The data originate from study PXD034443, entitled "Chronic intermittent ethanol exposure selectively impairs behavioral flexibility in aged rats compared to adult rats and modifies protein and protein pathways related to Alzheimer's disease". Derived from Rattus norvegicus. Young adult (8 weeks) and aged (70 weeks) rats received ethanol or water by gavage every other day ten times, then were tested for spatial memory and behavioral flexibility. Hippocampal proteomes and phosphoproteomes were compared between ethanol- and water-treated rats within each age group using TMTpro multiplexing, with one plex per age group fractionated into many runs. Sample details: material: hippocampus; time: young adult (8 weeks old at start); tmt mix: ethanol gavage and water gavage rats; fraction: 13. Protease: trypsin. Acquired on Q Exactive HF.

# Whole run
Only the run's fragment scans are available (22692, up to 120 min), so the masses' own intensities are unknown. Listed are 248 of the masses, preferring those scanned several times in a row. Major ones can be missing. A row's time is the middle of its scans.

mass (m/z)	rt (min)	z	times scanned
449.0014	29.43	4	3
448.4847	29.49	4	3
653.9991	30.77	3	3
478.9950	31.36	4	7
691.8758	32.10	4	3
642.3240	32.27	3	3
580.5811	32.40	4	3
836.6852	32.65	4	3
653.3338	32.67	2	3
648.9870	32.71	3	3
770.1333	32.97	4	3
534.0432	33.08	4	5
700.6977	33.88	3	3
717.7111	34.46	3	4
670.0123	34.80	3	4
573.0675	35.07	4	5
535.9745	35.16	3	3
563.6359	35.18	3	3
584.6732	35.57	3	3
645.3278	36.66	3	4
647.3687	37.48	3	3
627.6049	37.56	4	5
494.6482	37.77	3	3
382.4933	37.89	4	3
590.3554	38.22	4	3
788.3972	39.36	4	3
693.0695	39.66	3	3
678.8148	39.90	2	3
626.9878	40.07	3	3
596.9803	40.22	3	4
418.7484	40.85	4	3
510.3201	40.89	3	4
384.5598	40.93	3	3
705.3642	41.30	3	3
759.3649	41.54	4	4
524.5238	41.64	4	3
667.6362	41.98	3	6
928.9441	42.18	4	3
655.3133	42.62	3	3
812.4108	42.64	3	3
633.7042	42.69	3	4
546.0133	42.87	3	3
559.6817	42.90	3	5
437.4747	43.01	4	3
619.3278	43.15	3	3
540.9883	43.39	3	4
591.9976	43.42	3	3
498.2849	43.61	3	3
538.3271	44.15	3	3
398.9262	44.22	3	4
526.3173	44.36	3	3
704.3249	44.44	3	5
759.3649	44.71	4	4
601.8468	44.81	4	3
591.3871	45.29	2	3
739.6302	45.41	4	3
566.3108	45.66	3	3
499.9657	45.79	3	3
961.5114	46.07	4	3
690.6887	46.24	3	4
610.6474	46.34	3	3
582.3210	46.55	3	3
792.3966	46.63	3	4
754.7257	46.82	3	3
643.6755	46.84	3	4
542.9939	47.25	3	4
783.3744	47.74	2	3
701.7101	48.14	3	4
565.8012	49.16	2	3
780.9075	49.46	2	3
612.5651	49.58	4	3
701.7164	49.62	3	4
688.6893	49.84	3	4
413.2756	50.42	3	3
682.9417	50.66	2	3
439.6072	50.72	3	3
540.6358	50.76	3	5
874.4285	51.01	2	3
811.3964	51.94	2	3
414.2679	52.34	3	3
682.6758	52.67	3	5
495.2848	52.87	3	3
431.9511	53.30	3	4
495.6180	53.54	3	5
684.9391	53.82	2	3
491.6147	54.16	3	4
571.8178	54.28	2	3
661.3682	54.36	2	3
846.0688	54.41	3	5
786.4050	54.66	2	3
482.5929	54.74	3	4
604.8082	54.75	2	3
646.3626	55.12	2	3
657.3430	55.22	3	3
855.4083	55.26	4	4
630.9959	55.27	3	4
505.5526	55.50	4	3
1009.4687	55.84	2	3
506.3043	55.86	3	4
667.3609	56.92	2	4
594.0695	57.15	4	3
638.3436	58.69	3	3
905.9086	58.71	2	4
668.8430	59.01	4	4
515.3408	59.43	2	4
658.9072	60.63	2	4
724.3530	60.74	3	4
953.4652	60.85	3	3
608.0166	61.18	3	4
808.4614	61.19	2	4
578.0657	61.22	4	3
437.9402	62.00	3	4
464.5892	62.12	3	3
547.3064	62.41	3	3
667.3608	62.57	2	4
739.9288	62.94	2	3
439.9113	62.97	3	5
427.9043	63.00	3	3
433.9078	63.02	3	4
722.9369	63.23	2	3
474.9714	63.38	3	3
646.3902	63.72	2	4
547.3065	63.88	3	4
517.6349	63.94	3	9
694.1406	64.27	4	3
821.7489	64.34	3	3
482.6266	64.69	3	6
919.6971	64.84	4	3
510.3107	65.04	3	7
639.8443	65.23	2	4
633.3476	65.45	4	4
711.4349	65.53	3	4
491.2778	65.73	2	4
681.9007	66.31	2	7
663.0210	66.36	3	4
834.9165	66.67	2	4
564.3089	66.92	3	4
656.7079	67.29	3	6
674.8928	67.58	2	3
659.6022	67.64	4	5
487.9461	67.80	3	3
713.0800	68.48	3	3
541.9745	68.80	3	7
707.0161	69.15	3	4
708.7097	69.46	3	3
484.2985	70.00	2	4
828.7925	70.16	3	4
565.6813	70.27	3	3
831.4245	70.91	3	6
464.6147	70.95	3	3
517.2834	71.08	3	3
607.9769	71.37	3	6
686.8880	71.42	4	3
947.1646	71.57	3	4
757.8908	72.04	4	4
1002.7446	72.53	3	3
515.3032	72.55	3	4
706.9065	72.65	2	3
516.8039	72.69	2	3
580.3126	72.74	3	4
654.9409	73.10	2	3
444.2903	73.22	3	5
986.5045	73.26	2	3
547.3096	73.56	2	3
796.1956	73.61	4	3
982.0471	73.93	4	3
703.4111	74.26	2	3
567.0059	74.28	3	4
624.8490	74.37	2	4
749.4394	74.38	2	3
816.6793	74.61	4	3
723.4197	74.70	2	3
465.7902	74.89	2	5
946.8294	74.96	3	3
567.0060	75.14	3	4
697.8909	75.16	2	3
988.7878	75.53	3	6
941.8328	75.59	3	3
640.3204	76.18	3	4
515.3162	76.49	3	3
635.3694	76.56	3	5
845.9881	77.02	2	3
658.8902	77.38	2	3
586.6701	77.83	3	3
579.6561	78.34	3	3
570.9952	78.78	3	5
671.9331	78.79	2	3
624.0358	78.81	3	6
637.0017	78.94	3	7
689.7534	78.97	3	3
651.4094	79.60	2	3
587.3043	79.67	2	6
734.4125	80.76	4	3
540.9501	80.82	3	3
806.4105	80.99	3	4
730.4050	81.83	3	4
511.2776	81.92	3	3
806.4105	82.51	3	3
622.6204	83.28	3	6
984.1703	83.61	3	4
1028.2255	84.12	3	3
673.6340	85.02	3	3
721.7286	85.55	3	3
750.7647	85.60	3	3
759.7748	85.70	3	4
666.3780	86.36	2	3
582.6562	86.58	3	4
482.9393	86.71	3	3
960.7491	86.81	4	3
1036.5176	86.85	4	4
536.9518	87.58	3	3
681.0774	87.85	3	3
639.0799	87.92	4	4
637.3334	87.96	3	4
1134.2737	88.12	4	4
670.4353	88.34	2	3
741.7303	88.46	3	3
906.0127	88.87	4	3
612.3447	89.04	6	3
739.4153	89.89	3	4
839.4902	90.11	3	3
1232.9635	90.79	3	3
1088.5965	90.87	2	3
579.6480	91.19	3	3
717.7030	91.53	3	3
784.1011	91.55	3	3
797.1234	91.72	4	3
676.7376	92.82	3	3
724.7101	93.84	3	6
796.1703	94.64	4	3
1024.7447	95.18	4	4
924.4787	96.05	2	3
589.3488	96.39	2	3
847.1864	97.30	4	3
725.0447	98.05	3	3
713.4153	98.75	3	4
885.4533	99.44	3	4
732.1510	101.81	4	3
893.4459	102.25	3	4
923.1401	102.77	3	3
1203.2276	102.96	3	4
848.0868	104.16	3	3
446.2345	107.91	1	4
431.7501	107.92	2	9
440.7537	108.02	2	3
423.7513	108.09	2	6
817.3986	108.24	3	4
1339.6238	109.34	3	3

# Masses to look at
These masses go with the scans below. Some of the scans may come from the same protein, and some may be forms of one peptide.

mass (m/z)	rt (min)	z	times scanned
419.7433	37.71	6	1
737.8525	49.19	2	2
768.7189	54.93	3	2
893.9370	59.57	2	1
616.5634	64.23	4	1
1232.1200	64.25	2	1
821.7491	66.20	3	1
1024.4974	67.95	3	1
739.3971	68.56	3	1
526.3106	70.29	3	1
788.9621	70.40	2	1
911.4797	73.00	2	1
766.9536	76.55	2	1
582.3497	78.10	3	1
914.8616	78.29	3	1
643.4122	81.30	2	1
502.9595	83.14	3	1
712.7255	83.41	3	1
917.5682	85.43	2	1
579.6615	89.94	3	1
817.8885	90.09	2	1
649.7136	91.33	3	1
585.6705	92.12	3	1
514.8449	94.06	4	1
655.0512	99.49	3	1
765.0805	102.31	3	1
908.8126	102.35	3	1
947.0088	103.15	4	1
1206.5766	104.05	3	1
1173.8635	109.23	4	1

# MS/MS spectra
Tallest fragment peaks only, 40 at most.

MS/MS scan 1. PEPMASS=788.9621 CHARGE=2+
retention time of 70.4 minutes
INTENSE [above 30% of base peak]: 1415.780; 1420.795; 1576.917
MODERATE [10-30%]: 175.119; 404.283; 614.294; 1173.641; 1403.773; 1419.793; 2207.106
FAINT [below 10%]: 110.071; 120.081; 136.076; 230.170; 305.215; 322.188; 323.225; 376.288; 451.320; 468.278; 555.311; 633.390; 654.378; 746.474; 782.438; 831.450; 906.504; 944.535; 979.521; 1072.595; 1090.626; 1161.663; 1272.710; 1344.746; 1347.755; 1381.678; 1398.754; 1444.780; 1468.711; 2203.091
Annotation:
1576.92 prec
1173.64 y10
175.12 y1
404.28 b1
305.22 intact tag
746.47 b4
906.50 b5
376.29 a1
831.45 y7
1090.63 b7
633.39 b3
1161.66 b8
1072.60 y9
944.54 y8
Proposed sequence: (+304.21)-VTQLC(+57.02)LAAIQR, probability 99%

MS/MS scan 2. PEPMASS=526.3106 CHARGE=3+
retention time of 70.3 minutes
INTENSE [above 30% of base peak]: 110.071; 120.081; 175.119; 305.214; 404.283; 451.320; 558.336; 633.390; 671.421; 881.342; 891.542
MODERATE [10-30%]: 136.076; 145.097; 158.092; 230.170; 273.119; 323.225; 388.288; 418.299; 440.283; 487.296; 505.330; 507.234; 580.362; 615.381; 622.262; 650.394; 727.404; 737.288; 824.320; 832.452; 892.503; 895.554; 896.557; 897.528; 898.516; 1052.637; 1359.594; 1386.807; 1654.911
Same neutral mass as scan 1, in a different charge state and at about the same time. Shared peaks include scan 1's b1, b3 and y1.
Annotation:
175.12 y1
633.39 b3
558.34 y5
305.21 intact tag
404.28 b1
671.42 y6
505.33 b2
158.09 y1-NH3
487.30 y4
615.38 b3-H2O
Proposed sequence: (+304.21)-VTQLC(+57.02)LAAIQR, probability 99%

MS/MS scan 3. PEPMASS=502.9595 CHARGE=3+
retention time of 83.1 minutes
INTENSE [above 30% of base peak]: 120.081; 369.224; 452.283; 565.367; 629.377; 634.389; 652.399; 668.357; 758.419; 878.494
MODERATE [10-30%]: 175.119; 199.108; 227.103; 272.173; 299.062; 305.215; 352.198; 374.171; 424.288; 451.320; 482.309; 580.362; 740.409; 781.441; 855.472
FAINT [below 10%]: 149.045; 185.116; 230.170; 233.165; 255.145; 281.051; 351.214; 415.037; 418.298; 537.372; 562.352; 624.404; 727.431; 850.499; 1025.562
Annotation:
120.08 F immonium
369.22 y3
452.28 b1
629.38 y5
652.40 b3
565.37 b2
758.42 y6
634.39 b3-H2O
878.49 b5
855.47 y7
175.12 y1
352.20 y3-NH3
482.31 y4
227.10 internal-PE
199.11 internal-PE-CO
305.22 intact tag
424.29 a1
374.17 internal-PEF
272.17 y2
740.41 y6-H2O
624.40 a3
255.15 y2-NH3
185.12 y3^2
537.37 a2
850.50 a5
1025.56 b6
351.21 y3-H2O
Proposed sequence: (+304.21)-FLSPEFIPPR, probability 99%

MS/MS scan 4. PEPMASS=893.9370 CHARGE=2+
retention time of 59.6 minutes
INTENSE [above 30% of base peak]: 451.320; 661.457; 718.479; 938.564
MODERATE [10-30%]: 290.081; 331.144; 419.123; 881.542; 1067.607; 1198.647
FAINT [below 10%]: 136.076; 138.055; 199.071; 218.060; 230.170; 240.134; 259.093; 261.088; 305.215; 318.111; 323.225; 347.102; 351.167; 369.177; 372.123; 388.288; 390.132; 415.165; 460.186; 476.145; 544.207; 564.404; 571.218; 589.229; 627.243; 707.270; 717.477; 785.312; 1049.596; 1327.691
Annotation:
718.48 y4
938.56 y6
661.46 y3
451.32 y1
881.54 y5
1067.61 y7
1198.65 y8
419.12 internal-C(+57.02)EE
331.14 b3
290.08 internal-C(+57.02)E
218.06 internal-GC(+57.02)
347.10 internal-GC(+57.02)E
476.15 internal-GC(+57.02)EE
1049.60 y7-H2O
259.09 internal-EE
305.22 intact tag
589.23 b5
564.40 y2
460.19 b4
390.13 internal-EEM
1327.69 y9
372.12 internal-EEM-H2O
571.22 b5-H2O
318.11 internal-MEG
136.08 Y immonium
Proposed sequence: LGC(+57.02)EEMEGYGPLK(+304.21), probability 99%

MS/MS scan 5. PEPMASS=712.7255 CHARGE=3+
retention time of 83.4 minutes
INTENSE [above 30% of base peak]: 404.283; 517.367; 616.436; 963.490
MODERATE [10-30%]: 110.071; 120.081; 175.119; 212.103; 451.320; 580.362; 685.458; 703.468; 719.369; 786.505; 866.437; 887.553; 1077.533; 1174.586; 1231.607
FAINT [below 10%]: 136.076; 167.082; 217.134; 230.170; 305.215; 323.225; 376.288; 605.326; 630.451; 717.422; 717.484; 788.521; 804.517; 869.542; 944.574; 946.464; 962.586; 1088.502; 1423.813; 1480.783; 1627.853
Annotation:
963.49 y8
517.37 b2
616.44 b3
404.28 b1
1174.59 y10
719.37 y6
703.47 b4
866.44 y7
1231.61 y11
175.12 y1
120.08 F immonium
212.10 internal-PN
786.51 b5-H2O
685.46 b4-H2O
1077.53 y9
887.55 b6-H2O
305.22 intact tag
962.59 b7
605.33 y5
944.57 b7-H2O
946.46 y8-NH3
376.29 a1
804.52 b5
Proposed sequence: (+304.21)-VIVSTTGPNPFNTLTDR, probability 99%

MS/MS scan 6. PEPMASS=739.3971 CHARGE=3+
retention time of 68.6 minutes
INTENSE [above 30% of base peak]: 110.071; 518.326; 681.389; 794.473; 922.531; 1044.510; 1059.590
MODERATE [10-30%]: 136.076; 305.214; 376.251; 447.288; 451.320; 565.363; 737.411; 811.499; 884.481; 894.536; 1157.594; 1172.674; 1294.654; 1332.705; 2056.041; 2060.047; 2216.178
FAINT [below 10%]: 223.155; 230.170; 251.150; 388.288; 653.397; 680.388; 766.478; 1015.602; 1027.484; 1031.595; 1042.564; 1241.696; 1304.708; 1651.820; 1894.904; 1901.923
Annotation:
110.07 H immonium
922.53 b6
681.39 b4
794.47 b5
1044.51 y6
1059.59 b7
518.33 b3
737.41 y4
884.48 y5
565.36 y2
1157.59 y7
1294.65 y8
1172.67 b8
136.08 Y immonium
451.32 y1
1332.71 b9
447.29 b2
2216.18 prec
894.54 a6
376.25 b1
305.21 intact tag
680.39 y3
251.15 internal-HL
1031.60 a7
653.40 a4
223.16 internal-HL-CO
1027.48 y6-NH3
1651.82 b12
1304.71 a9
766.48 a5
1042.56 b7-NH3
Proposed sequence: (+304.21)-AAAYLQHLC(+57.02)FGDNK(+304.21), probability 99%

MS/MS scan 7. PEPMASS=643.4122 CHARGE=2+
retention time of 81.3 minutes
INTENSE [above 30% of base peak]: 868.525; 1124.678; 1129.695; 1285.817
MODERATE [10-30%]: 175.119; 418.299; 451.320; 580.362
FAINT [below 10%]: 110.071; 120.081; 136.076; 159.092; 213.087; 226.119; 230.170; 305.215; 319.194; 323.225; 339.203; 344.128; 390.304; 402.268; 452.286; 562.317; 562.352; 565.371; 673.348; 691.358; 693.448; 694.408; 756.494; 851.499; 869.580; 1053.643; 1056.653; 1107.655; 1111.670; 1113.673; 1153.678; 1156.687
Annotation:
1285.82 prec
868.53 y7
418.30 b1
175.12 y1
390.30 a1
305.22 intact tag
756.49 b4
851.50 y7-NH3
869.58 b5
Proposed sequence: (+304.21)-IPQLLLER, probability 95%

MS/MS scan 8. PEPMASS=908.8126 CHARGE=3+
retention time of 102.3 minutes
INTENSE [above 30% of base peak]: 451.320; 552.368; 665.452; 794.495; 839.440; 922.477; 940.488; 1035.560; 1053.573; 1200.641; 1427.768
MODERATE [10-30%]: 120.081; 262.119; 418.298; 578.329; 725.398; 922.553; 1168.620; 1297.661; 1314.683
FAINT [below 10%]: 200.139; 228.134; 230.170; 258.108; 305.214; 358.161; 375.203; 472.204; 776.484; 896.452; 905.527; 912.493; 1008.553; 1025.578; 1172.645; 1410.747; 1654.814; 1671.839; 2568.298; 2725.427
Annotation:
940.49 b5
552.37 y2
1053.57 b6
922.48 b5-H2O
665.45 y3
451.32 y1
1427.77 b9
1200.64 b7
1035.56 b6-H2O
794.50 y4
839.44 b4
1314.68 b8
120.08 F immonium
578.33 b2
725.40 b3
1297.66 y8
922.55 y5
418.30 b1
262.12 internal-FN
1168.62 y7
1025.58 a6
258.11 internal-QE
905.53 y5-NH3
912.49 a5
1671.84 b11
1410.75 y9
305.21 intact tag
776.48 y4-H2O
375.20 internal-LFN
1654.81 b11-NH3
472.20 internal-NLED
228.13 internal-NL
358.16 internal-LED
200.14 internal-NL-CO
1172.65 a7
Proposed sequence: (+304.21)-LC(+57.02)FNTLFNLEDMQEITK(+304.21), probability 99%

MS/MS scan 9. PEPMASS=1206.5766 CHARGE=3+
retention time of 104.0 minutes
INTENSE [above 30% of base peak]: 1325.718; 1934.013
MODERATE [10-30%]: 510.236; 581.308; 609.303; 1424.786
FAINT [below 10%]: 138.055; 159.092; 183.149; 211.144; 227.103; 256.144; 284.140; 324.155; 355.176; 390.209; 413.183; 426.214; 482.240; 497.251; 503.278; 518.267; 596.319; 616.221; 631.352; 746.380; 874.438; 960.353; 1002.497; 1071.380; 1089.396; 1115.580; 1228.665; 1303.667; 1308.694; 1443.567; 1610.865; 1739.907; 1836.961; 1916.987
Annotation:
1325.72 y11
1934.01 y16
609.30 internal-PPEWV
510.24 internal-PPEW
1424.79 y12
1002.50 y8
1115.58 y9
631.35 y5
324.16 internal-PPE
1836.96 y15
1089.40 b11
497.25 internal-PWAAA
413.18 internal-EPW
355.18 internal-PWA
1610.87 y13
284.14 internal-PW
874.44 y7
596.32 internal-PWAAAV
616.22 b6
426.21 internal-PWAA
1071.38 b11-H2O
227.10 internal-EP
1308.69 y11-NH3
159.09 W immonium
746.38 y6
256.14 internal-PW-CO
1228.67 y10
183.15 internal-PI-CO
1916.99 y16-NH3
211.14 internal-PI
960.35 b10
1739.91 y14
1443.57 b14
518.27 y4
390.21 y3
Proposed sequence: DEQDGASADAEPWAAAVPPEWVPIIQQDIQSQR, probability 99%

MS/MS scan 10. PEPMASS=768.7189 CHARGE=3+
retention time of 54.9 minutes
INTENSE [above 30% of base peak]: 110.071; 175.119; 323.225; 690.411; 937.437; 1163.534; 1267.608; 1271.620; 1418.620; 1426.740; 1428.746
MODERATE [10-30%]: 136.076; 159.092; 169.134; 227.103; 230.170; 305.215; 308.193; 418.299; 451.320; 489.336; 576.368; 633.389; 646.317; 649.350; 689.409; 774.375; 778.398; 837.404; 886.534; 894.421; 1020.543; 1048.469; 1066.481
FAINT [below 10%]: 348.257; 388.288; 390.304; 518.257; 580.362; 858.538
Annotation:
690.41 b5
1163.53 y9
175.12 y1
937.44 y7
1418.62 y12
418.30 b1
136.08 Y immonium
305.22 intact tag
633.39 b4
774.38 y6
1048.47 y8-H2O
489.34 b2
886.53 b7
646.32 y5
1066.48 y8
227.10 internal-PE
576.37 b3
858.54 a7
518.26 y4
390.30 a1
Proposed sequence: (+304.21)-LASGGPVDT(-18.01)GPEYQQEVDR, probability 60%; else (+304.21)-LASGGPVD(-18.01)TGPEYQQEVDR, probability 25%
The peaks do not settle the modification site.

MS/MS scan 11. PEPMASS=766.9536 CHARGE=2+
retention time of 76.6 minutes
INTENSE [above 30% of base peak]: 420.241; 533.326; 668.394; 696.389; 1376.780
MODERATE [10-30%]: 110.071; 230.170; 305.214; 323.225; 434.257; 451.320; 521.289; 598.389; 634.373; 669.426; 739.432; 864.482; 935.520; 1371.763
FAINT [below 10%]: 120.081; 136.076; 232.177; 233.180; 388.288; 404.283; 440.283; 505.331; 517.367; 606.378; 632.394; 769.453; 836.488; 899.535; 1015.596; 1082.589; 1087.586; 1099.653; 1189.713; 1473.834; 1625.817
Annotation:
864.48 b5
669.43 y3
935.52 b6
451.32 y1
634.37 b3
598.39 y2
521.29 b2
305.21 intact tag
434.26 b1
899.54 y5
1082.59 b7
606.38 a3
120.08 F immonium
1099.65 y7
836.49 a5
Proposed sequence: (+304.21)-ESIMVAFK(+304.21), probability 99%

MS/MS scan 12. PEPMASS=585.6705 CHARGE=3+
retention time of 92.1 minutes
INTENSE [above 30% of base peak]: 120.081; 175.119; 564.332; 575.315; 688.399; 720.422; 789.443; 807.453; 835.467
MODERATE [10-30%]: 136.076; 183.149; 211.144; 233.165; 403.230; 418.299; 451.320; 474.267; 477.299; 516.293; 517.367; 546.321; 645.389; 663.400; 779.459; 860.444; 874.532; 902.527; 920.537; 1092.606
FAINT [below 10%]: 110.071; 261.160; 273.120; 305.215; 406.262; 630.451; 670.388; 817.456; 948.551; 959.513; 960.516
Annotation:
835.47 y7
789.44 b6-H2O
120.08 F immonium
575.32 y5
807.45 b6
688.40 y6
564.33 b3
720.42 b5
175.12 y1
546.32 b3-H2O
474.27 y4
920.54 b7
663.40 b4
645.39 b4-H2O
477.30 b2
233.17 internal-LF-CO
1092.61 y10
779.46 a6
902.53 b7-H2O
403.23 y3
406.26 b1
948.55 y8
305.22 intact tag
273.12 y2-NH3
817.46 y7-H2O
261.16 internal-LF
670.39 y6-H2O
Proposed sequence: (+304.21)-TASVGSLFLTAIDR, probability 99%

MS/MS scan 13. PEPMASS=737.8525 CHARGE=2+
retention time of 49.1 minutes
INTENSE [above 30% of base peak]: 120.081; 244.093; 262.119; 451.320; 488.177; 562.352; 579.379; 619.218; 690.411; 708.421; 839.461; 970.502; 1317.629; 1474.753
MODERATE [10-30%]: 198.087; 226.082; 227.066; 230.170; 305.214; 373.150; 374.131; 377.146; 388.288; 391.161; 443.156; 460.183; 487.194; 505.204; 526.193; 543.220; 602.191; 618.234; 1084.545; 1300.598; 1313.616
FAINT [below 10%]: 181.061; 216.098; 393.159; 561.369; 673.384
Annotation:
839.46 y4
708.42 y3
451.32 y1
120.08 F immonium
579.38 y2
488.18 b4-NH3
619.22 b5-NH3
244.09 b2
262.12 internal-FN
970.50 y5
690.41 y3-H2O
562.35 y2-NH3
391.16 b3
374.13 b3-NH3
487.19 b4-H2O
226.08 b2-H2O
1084.55 y6
305.21 intact tag
505.20 b4
227.07 b2-NH3
618.23 b5-H2O
377.15 internal-DFN
373.15 b3-H2O
561.37 y2-H2O
216.10 a2
393.16 internal-FNM
Proposed sequence: QDFNMMEQK(+304.21), probability 99%

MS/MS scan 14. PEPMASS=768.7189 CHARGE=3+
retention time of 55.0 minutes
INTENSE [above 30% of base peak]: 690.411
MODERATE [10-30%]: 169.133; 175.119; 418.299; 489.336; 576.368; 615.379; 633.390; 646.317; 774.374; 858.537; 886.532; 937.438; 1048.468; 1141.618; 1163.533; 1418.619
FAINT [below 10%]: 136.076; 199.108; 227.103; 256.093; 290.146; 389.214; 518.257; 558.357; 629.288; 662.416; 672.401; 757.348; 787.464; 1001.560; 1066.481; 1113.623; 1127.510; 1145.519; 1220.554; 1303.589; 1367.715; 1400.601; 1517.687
Annotation:
690.41 b5
937.44 y7
1418.62 y12
1163.53 y9
886.53 b7
175.12 y1
633.39 b4
774.37 y6
418.30 b1
489.34 b2
615.38 b4-H2O
858.54 a7
646.32 y5
1048.47 y8-H2O
1141.62 b10
576.37 b3
1066.48 y8
227.10 internal-PE
1145.52 y9-H2O
757.35 y6-NH3
558.36 b3-H2O
518.26 y4
787.46 b6
389.21 y3
672.40 b5-H2O
1113.62 a10
1001.56 b8
290.15 y2
256.09 internal-DT(-18.01)G
1400.60 y12-H2O
1367.72 b12
136.08 Y immonium
1517.69 y13
629.29 y5-NH3
1220.55 y10
199.11 internal-PE-CO
662.42 a5
1303.59 y11
Proposed sequence: (+304.21)-LASGGPVDT(-18.01)GPEYQQEVDR, probability 90%

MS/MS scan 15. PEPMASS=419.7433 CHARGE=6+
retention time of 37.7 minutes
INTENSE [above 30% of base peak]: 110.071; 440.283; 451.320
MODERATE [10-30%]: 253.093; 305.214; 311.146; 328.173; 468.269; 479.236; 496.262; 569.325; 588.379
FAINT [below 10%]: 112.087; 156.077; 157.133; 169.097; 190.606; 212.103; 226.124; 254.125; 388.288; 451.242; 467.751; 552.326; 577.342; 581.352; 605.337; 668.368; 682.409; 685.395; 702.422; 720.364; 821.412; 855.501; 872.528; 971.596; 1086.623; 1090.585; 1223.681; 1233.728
Annotation:
110.07 H immonium
451.32 y1
588.38 y2
253.09 internal-HD
305.21 intact tag
702.42 y3
112.09 R-NH3 immonium
872.53 y5
1223.68 y8
685.40 y3-NH3
1086.62 y7
855.50 y5-NH3
169.10 internal-PA
971.60 y6
Proposed sequence: (+304.21)-GNRPAILTYHDVGLNHK(+304.21), probability 90%

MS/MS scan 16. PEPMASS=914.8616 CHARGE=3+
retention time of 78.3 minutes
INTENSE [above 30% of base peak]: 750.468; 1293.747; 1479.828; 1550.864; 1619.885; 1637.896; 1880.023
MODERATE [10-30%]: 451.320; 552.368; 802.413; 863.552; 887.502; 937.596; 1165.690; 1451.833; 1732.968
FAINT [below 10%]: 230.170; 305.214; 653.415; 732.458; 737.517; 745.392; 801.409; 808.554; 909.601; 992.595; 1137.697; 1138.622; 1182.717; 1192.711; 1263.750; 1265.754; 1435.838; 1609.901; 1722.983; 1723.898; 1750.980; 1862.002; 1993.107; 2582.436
Annotation:
750.47 y4
1293.75 b6
1550.86 b8
1637.90 b9
1880.02 b11
1479.83 b7
1619.89 b9-H2O
937.60 b3
1732.97 b10-H2O
863.55 y5
1165.69 b5
1451.83 a7
552.37 y2
451.32 y1
653.42 y3
1265.75 a6
1750.98 b10
992.60 y6
1192.71 y8
737.52 b1
1609.90 a9
732.46 y4-H2O
808.55 b2
1263.75 y9
1993.11 b12
1722.98 a10
1862.00 b11-H2O
1137.70 a5
305.21 intact tag
909.60 a3
Proposed sequence: (+304.21)-K(+304.21)AEPMQWASLELPTTK(+304.21), probability 99%

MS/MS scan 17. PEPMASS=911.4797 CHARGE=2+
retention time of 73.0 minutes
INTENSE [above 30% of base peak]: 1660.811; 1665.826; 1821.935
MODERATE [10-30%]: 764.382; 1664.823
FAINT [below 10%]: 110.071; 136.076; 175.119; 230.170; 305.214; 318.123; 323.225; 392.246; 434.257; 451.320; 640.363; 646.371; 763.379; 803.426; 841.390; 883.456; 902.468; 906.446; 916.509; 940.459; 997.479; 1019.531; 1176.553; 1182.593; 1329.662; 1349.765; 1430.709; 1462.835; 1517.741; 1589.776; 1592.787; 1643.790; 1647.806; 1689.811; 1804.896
Annotation:
175.12 y1
305.21 intact tag
803.43 b4
136.08 Y immonium
1182.59 y10
1430.71 y12
1019.53 y9
906.45 y8
640.36 b3
392.25 b1
1329.66 y11
916.51 b5
902.47 prec-H2O^2
318.12 y2-NH3
Proposed sequence: (+304.21)-STFYLNSSGLIC(+57.02)R, probability 99%

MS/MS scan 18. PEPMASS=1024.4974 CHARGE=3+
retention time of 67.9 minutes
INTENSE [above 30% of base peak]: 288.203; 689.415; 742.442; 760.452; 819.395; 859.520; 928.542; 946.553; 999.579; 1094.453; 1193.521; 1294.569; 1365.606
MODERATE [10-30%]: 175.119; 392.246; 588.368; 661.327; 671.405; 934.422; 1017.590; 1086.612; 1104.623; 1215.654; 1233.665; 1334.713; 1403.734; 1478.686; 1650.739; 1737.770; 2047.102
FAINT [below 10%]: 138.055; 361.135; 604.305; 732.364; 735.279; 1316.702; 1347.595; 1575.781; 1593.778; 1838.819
Annotation:
859.52 b6
1094.45 y11
760.45 b5
1365.61 y14
1294.57 y13
946.55 b7
288.20 y2
742.44 b5-H2O
999.58 b8-H2O
819.40 y9
928.54 b7-H2O
689.42 b4
1193.52 y12
1017.59 b8
588.37 b3
1104.62 b9
661.33 y7
392.25 b1
1233.67 b10
671.41 b4-H2O
934.42 y10
1334.71 b11
1650.74 y17
1215.65 b10-H2O
1478.69 y15
1086.61 b9-H2O
1737.77 y18
175.12 y1
1403.73 b12-H2O
732.36 y8
1575.78 b14-H2O
361.14 internal-TSGD
1347.60 y14-H2O
604.31 y6
1838.82 y19
1316.70 b11-H2O
Proposed sequence: (+304.21)-SPVTAVSASETSGDIATVC(+57.02)DSAGGGSDLR, probability 99%

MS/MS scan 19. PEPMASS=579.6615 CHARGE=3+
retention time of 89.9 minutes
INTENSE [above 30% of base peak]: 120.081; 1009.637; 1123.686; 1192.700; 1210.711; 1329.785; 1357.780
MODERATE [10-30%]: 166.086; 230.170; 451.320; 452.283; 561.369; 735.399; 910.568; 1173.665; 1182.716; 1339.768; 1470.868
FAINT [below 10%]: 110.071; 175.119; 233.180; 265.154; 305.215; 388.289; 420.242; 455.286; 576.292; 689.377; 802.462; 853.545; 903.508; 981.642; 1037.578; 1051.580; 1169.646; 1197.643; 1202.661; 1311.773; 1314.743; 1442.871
Annotation:
120.08 F immonium
735.40 b4
452.28 b1
689.38 y6
576.29 y5
305.22 intact tag
903.51 y8
802.46 y7
175.12 y1
Proposed sequence: (+304.21)-FPGEVTLLC(+57.02)GIAR, probability 99%

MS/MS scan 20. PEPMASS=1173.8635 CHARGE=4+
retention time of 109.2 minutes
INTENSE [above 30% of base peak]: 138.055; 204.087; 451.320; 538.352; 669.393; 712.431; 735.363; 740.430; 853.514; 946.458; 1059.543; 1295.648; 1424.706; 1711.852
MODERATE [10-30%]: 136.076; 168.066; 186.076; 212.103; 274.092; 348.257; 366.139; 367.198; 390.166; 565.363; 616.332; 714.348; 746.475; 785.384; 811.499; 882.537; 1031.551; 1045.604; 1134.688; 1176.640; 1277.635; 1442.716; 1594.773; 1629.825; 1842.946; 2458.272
Annotation:
1711.85 b13-H2O
1424.71 b10-H2O
740.43 y4
451.32 y1
1295.65 b9
538.35 y2
853.51 y5
669.39 y3
1442.72 b10
1277.64 b9-H2O
1134.69 y8
2458.27 b20
746.48 b4
1842.95 b14
Proposed sequence: (+304.21)-INLTGEM(+15.99)DTFSTVISSSIQLLVQDLDAAC(+57.02)DPALIAMSK(+304.21), probability 90%

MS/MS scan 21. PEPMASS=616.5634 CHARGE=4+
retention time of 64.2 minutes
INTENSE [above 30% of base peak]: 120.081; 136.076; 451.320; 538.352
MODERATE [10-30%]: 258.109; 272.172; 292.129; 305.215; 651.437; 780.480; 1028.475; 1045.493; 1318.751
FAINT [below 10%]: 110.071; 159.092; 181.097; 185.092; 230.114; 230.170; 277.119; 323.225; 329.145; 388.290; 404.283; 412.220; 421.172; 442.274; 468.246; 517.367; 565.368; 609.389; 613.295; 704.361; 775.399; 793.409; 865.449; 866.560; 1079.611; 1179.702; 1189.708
Annotation:
538.35 y2
120.08 F immonium
451.32 y1
136.08 Y immonium
651.44 y3
292.13 internal-YQ
258.11 internal-QE
305.22 intact tag
1028.48 b10-NH3
780.48 y4
1045.49 b10
277.12 internal-FE
230.11 b2
329.15 internal-QEA
412.22 b4-H2O
613.30 b6-H2O
421.17 internal-YQE
Proposed sequence: QTTVSNSQQAYQEAFEISK(+304.21), probability 90%

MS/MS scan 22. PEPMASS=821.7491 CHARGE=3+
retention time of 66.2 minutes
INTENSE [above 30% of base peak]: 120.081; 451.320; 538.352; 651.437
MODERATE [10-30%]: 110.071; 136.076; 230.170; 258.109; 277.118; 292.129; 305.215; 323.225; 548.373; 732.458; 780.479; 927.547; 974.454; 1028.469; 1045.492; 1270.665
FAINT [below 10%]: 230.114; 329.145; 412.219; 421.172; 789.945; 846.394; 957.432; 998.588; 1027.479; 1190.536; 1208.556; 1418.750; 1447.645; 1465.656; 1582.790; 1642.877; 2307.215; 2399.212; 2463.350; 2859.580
The same neutral mass as scan 21, in a different charge state, but 2 min later. Recurring here: scan 21's b2, b10, y1, y2, y3 and y4.
Annotation:
538.35 y2
651.44 y3
451.32 y1
120.08 F immonium
780.48 y4
136.08 Y immonium
1045.49 b10
927.55 y5
1028.47 b10-NH3
258.11 internal-QE
277.12 internal-FE
974.45 b9
292.13 internal-YQ
305.22 intact tag
230.11 b2
329.15 internal-QEA
998.59 y6
1418.75 y9
957.43 b9-NH3
1190.54 b11-H2O
1208.56 b11
421.17 internal-YQE
1465.66 b13
1447.65 b13-H2O
1027.48 b10-H2O
846.39 b8
412.22 b4-H2O
Proposed sequence: QTTVSNSQQAYQEAFEISK(+304.21), probability 99%

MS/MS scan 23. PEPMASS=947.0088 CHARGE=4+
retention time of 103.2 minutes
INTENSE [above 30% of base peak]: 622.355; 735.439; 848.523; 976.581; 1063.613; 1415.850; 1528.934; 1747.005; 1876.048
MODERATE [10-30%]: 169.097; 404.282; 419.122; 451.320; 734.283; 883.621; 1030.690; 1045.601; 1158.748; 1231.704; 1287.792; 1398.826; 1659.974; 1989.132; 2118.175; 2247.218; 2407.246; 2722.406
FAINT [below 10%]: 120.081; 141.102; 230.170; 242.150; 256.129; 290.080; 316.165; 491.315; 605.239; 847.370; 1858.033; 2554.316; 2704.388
Annotation:
735.44 b4
848.52 b5
1063.61 b7
1747.01 y9
622.36 b3
976.58 b6
1876.05 y10
1415.85 y6
1528.93 y7
1287.79 y5
1989.13 y11
2722.41 y17
1045.60 b7-H2O
1659.97 y8
1158.75 y4
1030.69 y3
451.32 y1
2407.25 y14
2118.18 y12
2247.22 y13
883.62 y2
404.28 b1
1231.70 b9
734.28 internal-PAFC(+57.02)EE
1398.83 y6-NH3
169.10 internal-PA
419.12 internal-C(+57.02)EE
2554.32 y15
491.32 b2
1858.03 y10-H2O
242.15 internal-LQ
256.13 internal-SPA
120.08 F immonium
316.17 internal-PAF
141.10 internal-PA-CO
290.08 internal-C(+57.02)E
605.24 internal-PAFC(+57.02)E
2704.39 y17-H2O
Proposed sequence: (+304.21)-VSMILQSPAFC(+57.02)EELESMIQEQFK(+304.21)K(+304.21), probability 99%

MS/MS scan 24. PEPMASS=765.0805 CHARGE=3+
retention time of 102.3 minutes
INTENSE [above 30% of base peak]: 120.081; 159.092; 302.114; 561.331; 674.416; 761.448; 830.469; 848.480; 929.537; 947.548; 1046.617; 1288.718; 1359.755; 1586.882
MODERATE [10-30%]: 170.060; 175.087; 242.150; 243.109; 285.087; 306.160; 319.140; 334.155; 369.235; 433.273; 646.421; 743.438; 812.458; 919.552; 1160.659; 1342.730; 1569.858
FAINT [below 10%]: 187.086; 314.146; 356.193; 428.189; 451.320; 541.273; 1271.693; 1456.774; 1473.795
Annotation:
159.09 W immonium
561.33 b2
1046.62 b7
830.47 b5-H2O
674.42 b3
947.55 b6
302.11 y2-NH3
929.54 b6-H2O
848.48 b5
1586.88 b12
1359.76 b10
120.08 F immonium
761.45 b4
1288.72 b9
319.14 y2
433.27 b1
1160.66 b8
743.44 b4-H2O
646.42 a3
334.16 internal-FW
242.15 internal-QI
1342.73 b10-NH3
306.16 internal-FW-CO
919.55 a6
243.11 internal-NQ
1569.86 b12-NH3
356.19 internal-NLQ
314.15 internal-NQA
1456.77 b11-NH3
1271.69 b9-NH3
1473.80 b11
428.19 internal-NQAN
Proposed sequence: (+304.21)-QQISSVVNQANLQLFWN, probability 99%

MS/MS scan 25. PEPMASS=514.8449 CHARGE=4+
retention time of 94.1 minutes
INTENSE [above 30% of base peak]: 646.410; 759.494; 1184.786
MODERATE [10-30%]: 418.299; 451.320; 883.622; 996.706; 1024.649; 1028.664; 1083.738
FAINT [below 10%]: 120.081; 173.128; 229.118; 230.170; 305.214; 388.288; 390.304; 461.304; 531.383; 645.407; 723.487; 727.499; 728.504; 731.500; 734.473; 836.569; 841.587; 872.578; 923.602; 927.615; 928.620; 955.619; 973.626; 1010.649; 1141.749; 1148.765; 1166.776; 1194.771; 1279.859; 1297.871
Annotation:
646.41 b3
759.49 b4
1184.79 y5
1083.74 y4
883.62 y2
451.32 y1
418.30 b1
996.71 y3
1297.87 y6
531.38 b2
305.21 intact tag
731.50 a4
872.58 b5
955.62 b6-H2O
734.47 internal-TSLK(+304.21)
390.30 a1
1279.86 y6-H2O
1166.78 y5-H2O
973.63 b6
229.12 internal-LD
Proposed sequence: (+304.21)-ILDIITSLK(+304.21)K(+304.21), probability 99%

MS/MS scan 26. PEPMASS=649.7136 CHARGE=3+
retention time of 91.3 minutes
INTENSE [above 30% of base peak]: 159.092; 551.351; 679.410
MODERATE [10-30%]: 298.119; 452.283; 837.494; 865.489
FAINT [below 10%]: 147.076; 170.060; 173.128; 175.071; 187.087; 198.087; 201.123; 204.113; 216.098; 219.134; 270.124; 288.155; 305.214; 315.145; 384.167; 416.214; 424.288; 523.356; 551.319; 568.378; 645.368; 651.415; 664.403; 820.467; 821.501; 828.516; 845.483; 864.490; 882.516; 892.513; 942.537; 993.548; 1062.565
Annotation:
942.54 y9
892.51 b5
551.32 b2
645.37 y6
664.40 b3
845.48 y8
828.52 b5-CH4SO
305.21 intact tag
Proposed sequence: (+304.21)-M(+15.99)VLLDLPSIGSQVVR, probability 90%

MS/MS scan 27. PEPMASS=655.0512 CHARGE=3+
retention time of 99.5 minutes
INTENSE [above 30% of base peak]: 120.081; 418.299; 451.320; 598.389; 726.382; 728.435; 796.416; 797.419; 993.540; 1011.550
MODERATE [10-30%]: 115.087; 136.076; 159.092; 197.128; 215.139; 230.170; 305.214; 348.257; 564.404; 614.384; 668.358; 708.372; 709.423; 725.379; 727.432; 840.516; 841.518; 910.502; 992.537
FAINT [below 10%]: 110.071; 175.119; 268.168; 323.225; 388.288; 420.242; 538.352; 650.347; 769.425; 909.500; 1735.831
Annotation:
451.32 y1
598.39 y2
796.42 b5
120.08 F immonium
725.38 b4
727.43 y3
668.36 b3
215.14 internal-IT
305.21 intact tag
197.13 internal-IT-H2O
709.42 y3-H2O
992.54 b7-H2O
840.52 y4
650.35 b3-H2O
909.50 b6
420.24 b1
Proposed sequence: (+304.21)-DFTGAITLLEFK(+304.21), probability 99%

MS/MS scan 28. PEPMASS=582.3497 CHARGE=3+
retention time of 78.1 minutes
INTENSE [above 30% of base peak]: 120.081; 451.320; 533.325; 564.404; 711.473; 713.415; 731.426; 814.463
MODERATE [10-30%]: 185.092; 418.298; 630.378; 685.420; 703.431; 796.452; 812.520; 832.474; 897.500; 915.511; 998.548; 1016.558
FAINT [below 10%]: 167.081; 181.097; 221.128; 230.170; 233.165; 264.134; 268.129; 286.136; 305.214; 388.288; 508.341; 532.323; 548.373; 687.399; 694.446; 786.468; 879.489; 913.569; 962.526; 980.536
Annotation:
533.33 b2
451.32 y1
564.40 y2
120.08 F immonium
731.43 b4
713.42 b4-H2O
814.46 b5-H2O
711.47 y3
1016.56 b7-H2O
418.30 b1
915.51 b6-H2O
630.38 b3
832.47 b5
812.52 y4
703.43 a4
305.21 intact tag
694.45 y3-NH3
913.57 y5
Proposed sequence: (+304.21)-LDPTTTTFLK(+304.21), probability 99%

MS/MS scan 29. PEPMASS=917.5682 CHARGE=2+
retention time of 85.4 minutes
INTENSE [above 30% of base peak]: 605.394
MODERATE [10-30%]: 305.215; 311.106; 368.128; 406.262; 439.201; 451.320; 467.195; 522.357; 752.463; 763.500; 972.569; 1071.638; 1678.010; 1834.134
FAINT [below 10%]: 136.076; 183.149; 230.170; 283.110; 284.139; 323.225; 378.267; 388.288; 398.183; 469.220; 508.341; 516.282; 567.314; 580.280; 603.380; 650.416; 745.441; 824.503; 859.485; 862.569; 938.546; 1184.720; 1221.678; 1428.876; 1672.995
Annotation:
451.32 y1
406.26 b1
1834.13 prec
763.50 y4
1071.64 b7
972.57 b6
522.36 y2
305.22 intact tag
859.49 b5
1428.88 y10
650.42 y3
862.57 y5
1184.72 b8
378.27 a1
745.44 b4
567.31 internal-PLENL
Proposed sequence: (+304.21)-TPLENLVLQAK(+304.21), probability 99%

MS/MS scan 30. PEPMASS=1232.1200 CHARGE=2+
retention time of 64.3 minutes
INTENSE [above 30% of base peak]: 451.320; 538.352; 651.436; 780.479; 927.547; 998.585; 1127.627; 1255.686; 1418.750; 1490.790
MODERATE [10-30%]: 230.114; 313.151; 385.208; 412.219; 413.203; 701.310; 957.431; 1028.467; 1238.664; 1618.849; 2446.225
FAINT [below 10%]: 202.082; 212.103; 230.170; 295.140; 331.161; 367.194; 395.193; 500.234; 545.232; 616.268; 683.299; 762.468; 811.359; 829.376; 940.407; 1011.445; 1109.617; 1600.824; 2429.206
Same neutral mass as scan 22, in a different charge state, but 2 min earlier. Recurring here: that scan's b2, y1, y2, y3, y4, y5, y6 and y9.
Annotation:
538.35 y2
998.59 y6
927.55 y5
651.44 y3
780.48 y4
1127.63 y7
1418.75 y9
1255.69 y8
451.32 y1
1238.66 y8-NH3
1028.47 b10-NH3
313.15 b3-H2O
230.11 b2
701.31 b7-NH3
413.20 b4-NH3
412.22 b4-H2O
957.43 b9-NH3
1109.62 y7-H2O
1600.82 y11-NH3
500.23 b5-NH3
762.47 y4-H2O
331.16 b3
829.38 b8-NH3
202.08 internal-SN
212.10 b2-H2O
Proposed sequence: QTTVSNSQQAYQEAFEISK(+304.21), probability 99%

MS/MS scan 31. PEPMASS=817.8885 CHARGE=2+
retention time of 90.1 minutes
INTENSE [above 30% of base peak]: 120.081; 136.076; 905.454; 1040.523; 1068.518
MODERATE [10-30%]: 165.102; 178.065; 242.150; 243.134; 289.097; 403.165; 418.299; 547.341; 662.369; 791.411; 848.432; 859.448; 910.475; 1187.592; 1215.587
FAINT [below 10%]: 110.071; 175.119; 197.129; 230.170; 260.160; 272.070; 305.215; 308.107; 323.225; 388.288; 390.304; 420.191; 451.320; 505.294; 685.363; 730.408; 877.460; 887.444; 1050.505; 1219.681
Annotation:
905.45 b6
1068.52 b7
136.08 Y immonium
120.08 F immonium
1040.52 a7
662.37 b3
242.15 y2-H2O
289.10 internal-C(+57.02)Q
1215.59 b8
243.13 y2-NH3
418.30 b1
791.41 b4
848.43 b5
403.17 y3-NH3
1187.59 a8
547.34 b2
305.22 intact tag
308.11 internal-FC(+57.02)
260.16 y2
420.19 y3
887.44 b6-H2O
877.46 a6
390.30 a1
1050.51 b7-H2O
Proposed sequence: (+304.21)-LEDEGGYFC(+57.02)QL, probability 99%

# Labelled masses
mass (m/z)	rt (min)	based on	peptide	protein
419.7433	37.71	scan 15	(+304.21)-GNRPAILTYHDVGLNHK(+304.21)	Ndrg4
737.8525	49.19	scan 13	QDFNMMEQK(+304.21)	Add1
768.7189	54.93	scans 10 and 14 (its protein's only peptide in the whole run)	(+304.21)-LASGGPVDT(-18.01)GPEYQQEVDR	Atp5pf (rests on one peptide)
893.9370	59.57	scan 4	LGC(+57.02)EEMEGYGPLK(+304.21)	Pdpk1
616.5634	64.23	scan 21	QTTVSNSQQAYQEAFEISK(+304.21)	Ywhab
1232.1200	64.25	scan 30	QTTVSNSQQAYQEAFEISK(+304.21)	Ywhab
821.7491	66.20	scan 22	QTTVSNSQQAYQEAFEISK(+304.21)	Ywhab
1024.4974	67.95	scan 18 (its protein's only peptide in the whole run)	(+304.21)-SPVTAVSASETSGDIATVC(+57.02)DSAGGGSDLR	Lyst (rests on one peptide)
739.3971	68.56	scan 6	(+304.21)-AAAYLQHLC(+57.02)FGDNK(+304.21)	Ctnnd2
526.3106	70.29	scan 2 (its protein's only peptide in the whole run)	(+304.21)-VTQLC(+57.02)LAAIQR	Mon2 (rests on one peptide)
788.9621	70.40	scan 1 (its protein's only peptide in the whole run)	(+304.21)-VTQLC(+57.02)LAAIQR	Mon2 (rests on one peptide)
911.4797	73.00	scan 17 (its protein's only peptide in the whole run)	(+304.21)-STFYLNSSGLIC(+57.02)R	Uncharacterized protein C6orf136 homolog (Q6MG12) (rests on one peptide)
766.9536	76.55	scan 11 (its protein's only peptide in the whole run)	(+304.21)-ESIMVAFK(+304.21)	Aqp4 (rests on one peptide)
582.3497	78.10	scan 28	(+304.21)-LDPTTTTFLK(+304.21)	Ndrg4
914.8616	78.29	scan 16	(+304.21)-K(+304.21)AEPMQWASLELPTTK(+304.21)	Chordc1
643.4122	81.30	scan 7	(+304.21)-IPQLLLER	Dhx30
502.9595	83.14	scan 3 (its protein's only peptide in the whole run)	(+304.21)-FLSPEFIPPR	Mrpl19 (rests on one peptide)
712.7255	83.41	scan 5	(+304.21)-VIVSTTGPNPFNTLTDR	Add1
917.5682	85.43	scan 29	(+304.21)-TPLENLVLQAK(+304.21)	Dhx30
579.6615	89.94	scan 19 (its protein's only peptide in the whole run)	(+304.21)-FPGEVTLLC(+57.02)GIAR	Ttc8 (rests on one peptide)
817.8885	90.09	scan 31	(+304.21)-LEDEGGYFC(+57.02)QL	Cadm4
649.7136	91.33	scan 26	(+304.21)-M(+15.99)VLLDLPSIGSQVVR	Vps53
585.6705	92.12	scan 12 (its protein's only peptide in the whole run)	(+304.21)-TASVGSLFLTAIDR	Cnr1 (rests on one peptide)
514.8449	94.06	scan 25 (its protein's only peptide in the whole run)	(+304.21)-ILDIITSLK(+304.21)K(+304.21)	Hexb (rests on one peptide)
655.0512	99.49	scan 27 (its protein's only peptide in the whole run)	(+304.21)-DFTGAITLLEFK(+304.21)	Ift56 (rests on one peptide)
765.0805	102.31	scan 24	(+304.21)-QQISSVVNQANLQLFWN	Ndrg4
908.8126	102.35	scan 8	(+304.21)-LC(+57.02)FNTLFNLEDMQEITK(+304.21)	Ndrg4
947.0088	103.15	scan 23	(+304.21)-VSMILQSPAFC(+57.02)EELESMIQEQFK(+304.21)K(+304.21)	Add1
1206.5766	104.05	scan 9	DEQDGASADAEPWAAAVPPEWVPIIQQDIQSQR	Bag6
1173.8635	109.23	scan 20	(+304.21)-INLTGEM(+15.99)DTFSTVISSSIQLLVQDLDAAC(+57.02)DPALIAMSK(+304.21)	Vps53

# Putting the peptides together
- Scans 5, 13 and 23: 3 peptides of Alpha-adducin (Add1, Q63028). These scans cover residues 47-55, 58-81 and 554-570 of its 735 residues.
- Scans 7 and 29: 2 peptides of ATP-dependent RNA helicase DHX30 (Dhx30, Q5BJS0). These scans cover residues 467-474 and 814-824 of its 1194 residues.
- Scans 8, 15, 24 and 28: 4 peptides of Protein NDRG4 (Ndrg4, Q9Z2L9). These scans cover residues 28-61, 187-203 and 250-259 of its 352 residues.
- Scans 20 and 26: 2 peptides of Vacuolar protein sorting-associated protein 53 homolog (Vps53, A6HGU5). These scans cover residues 585-622 and 705-719 of its 832 residues.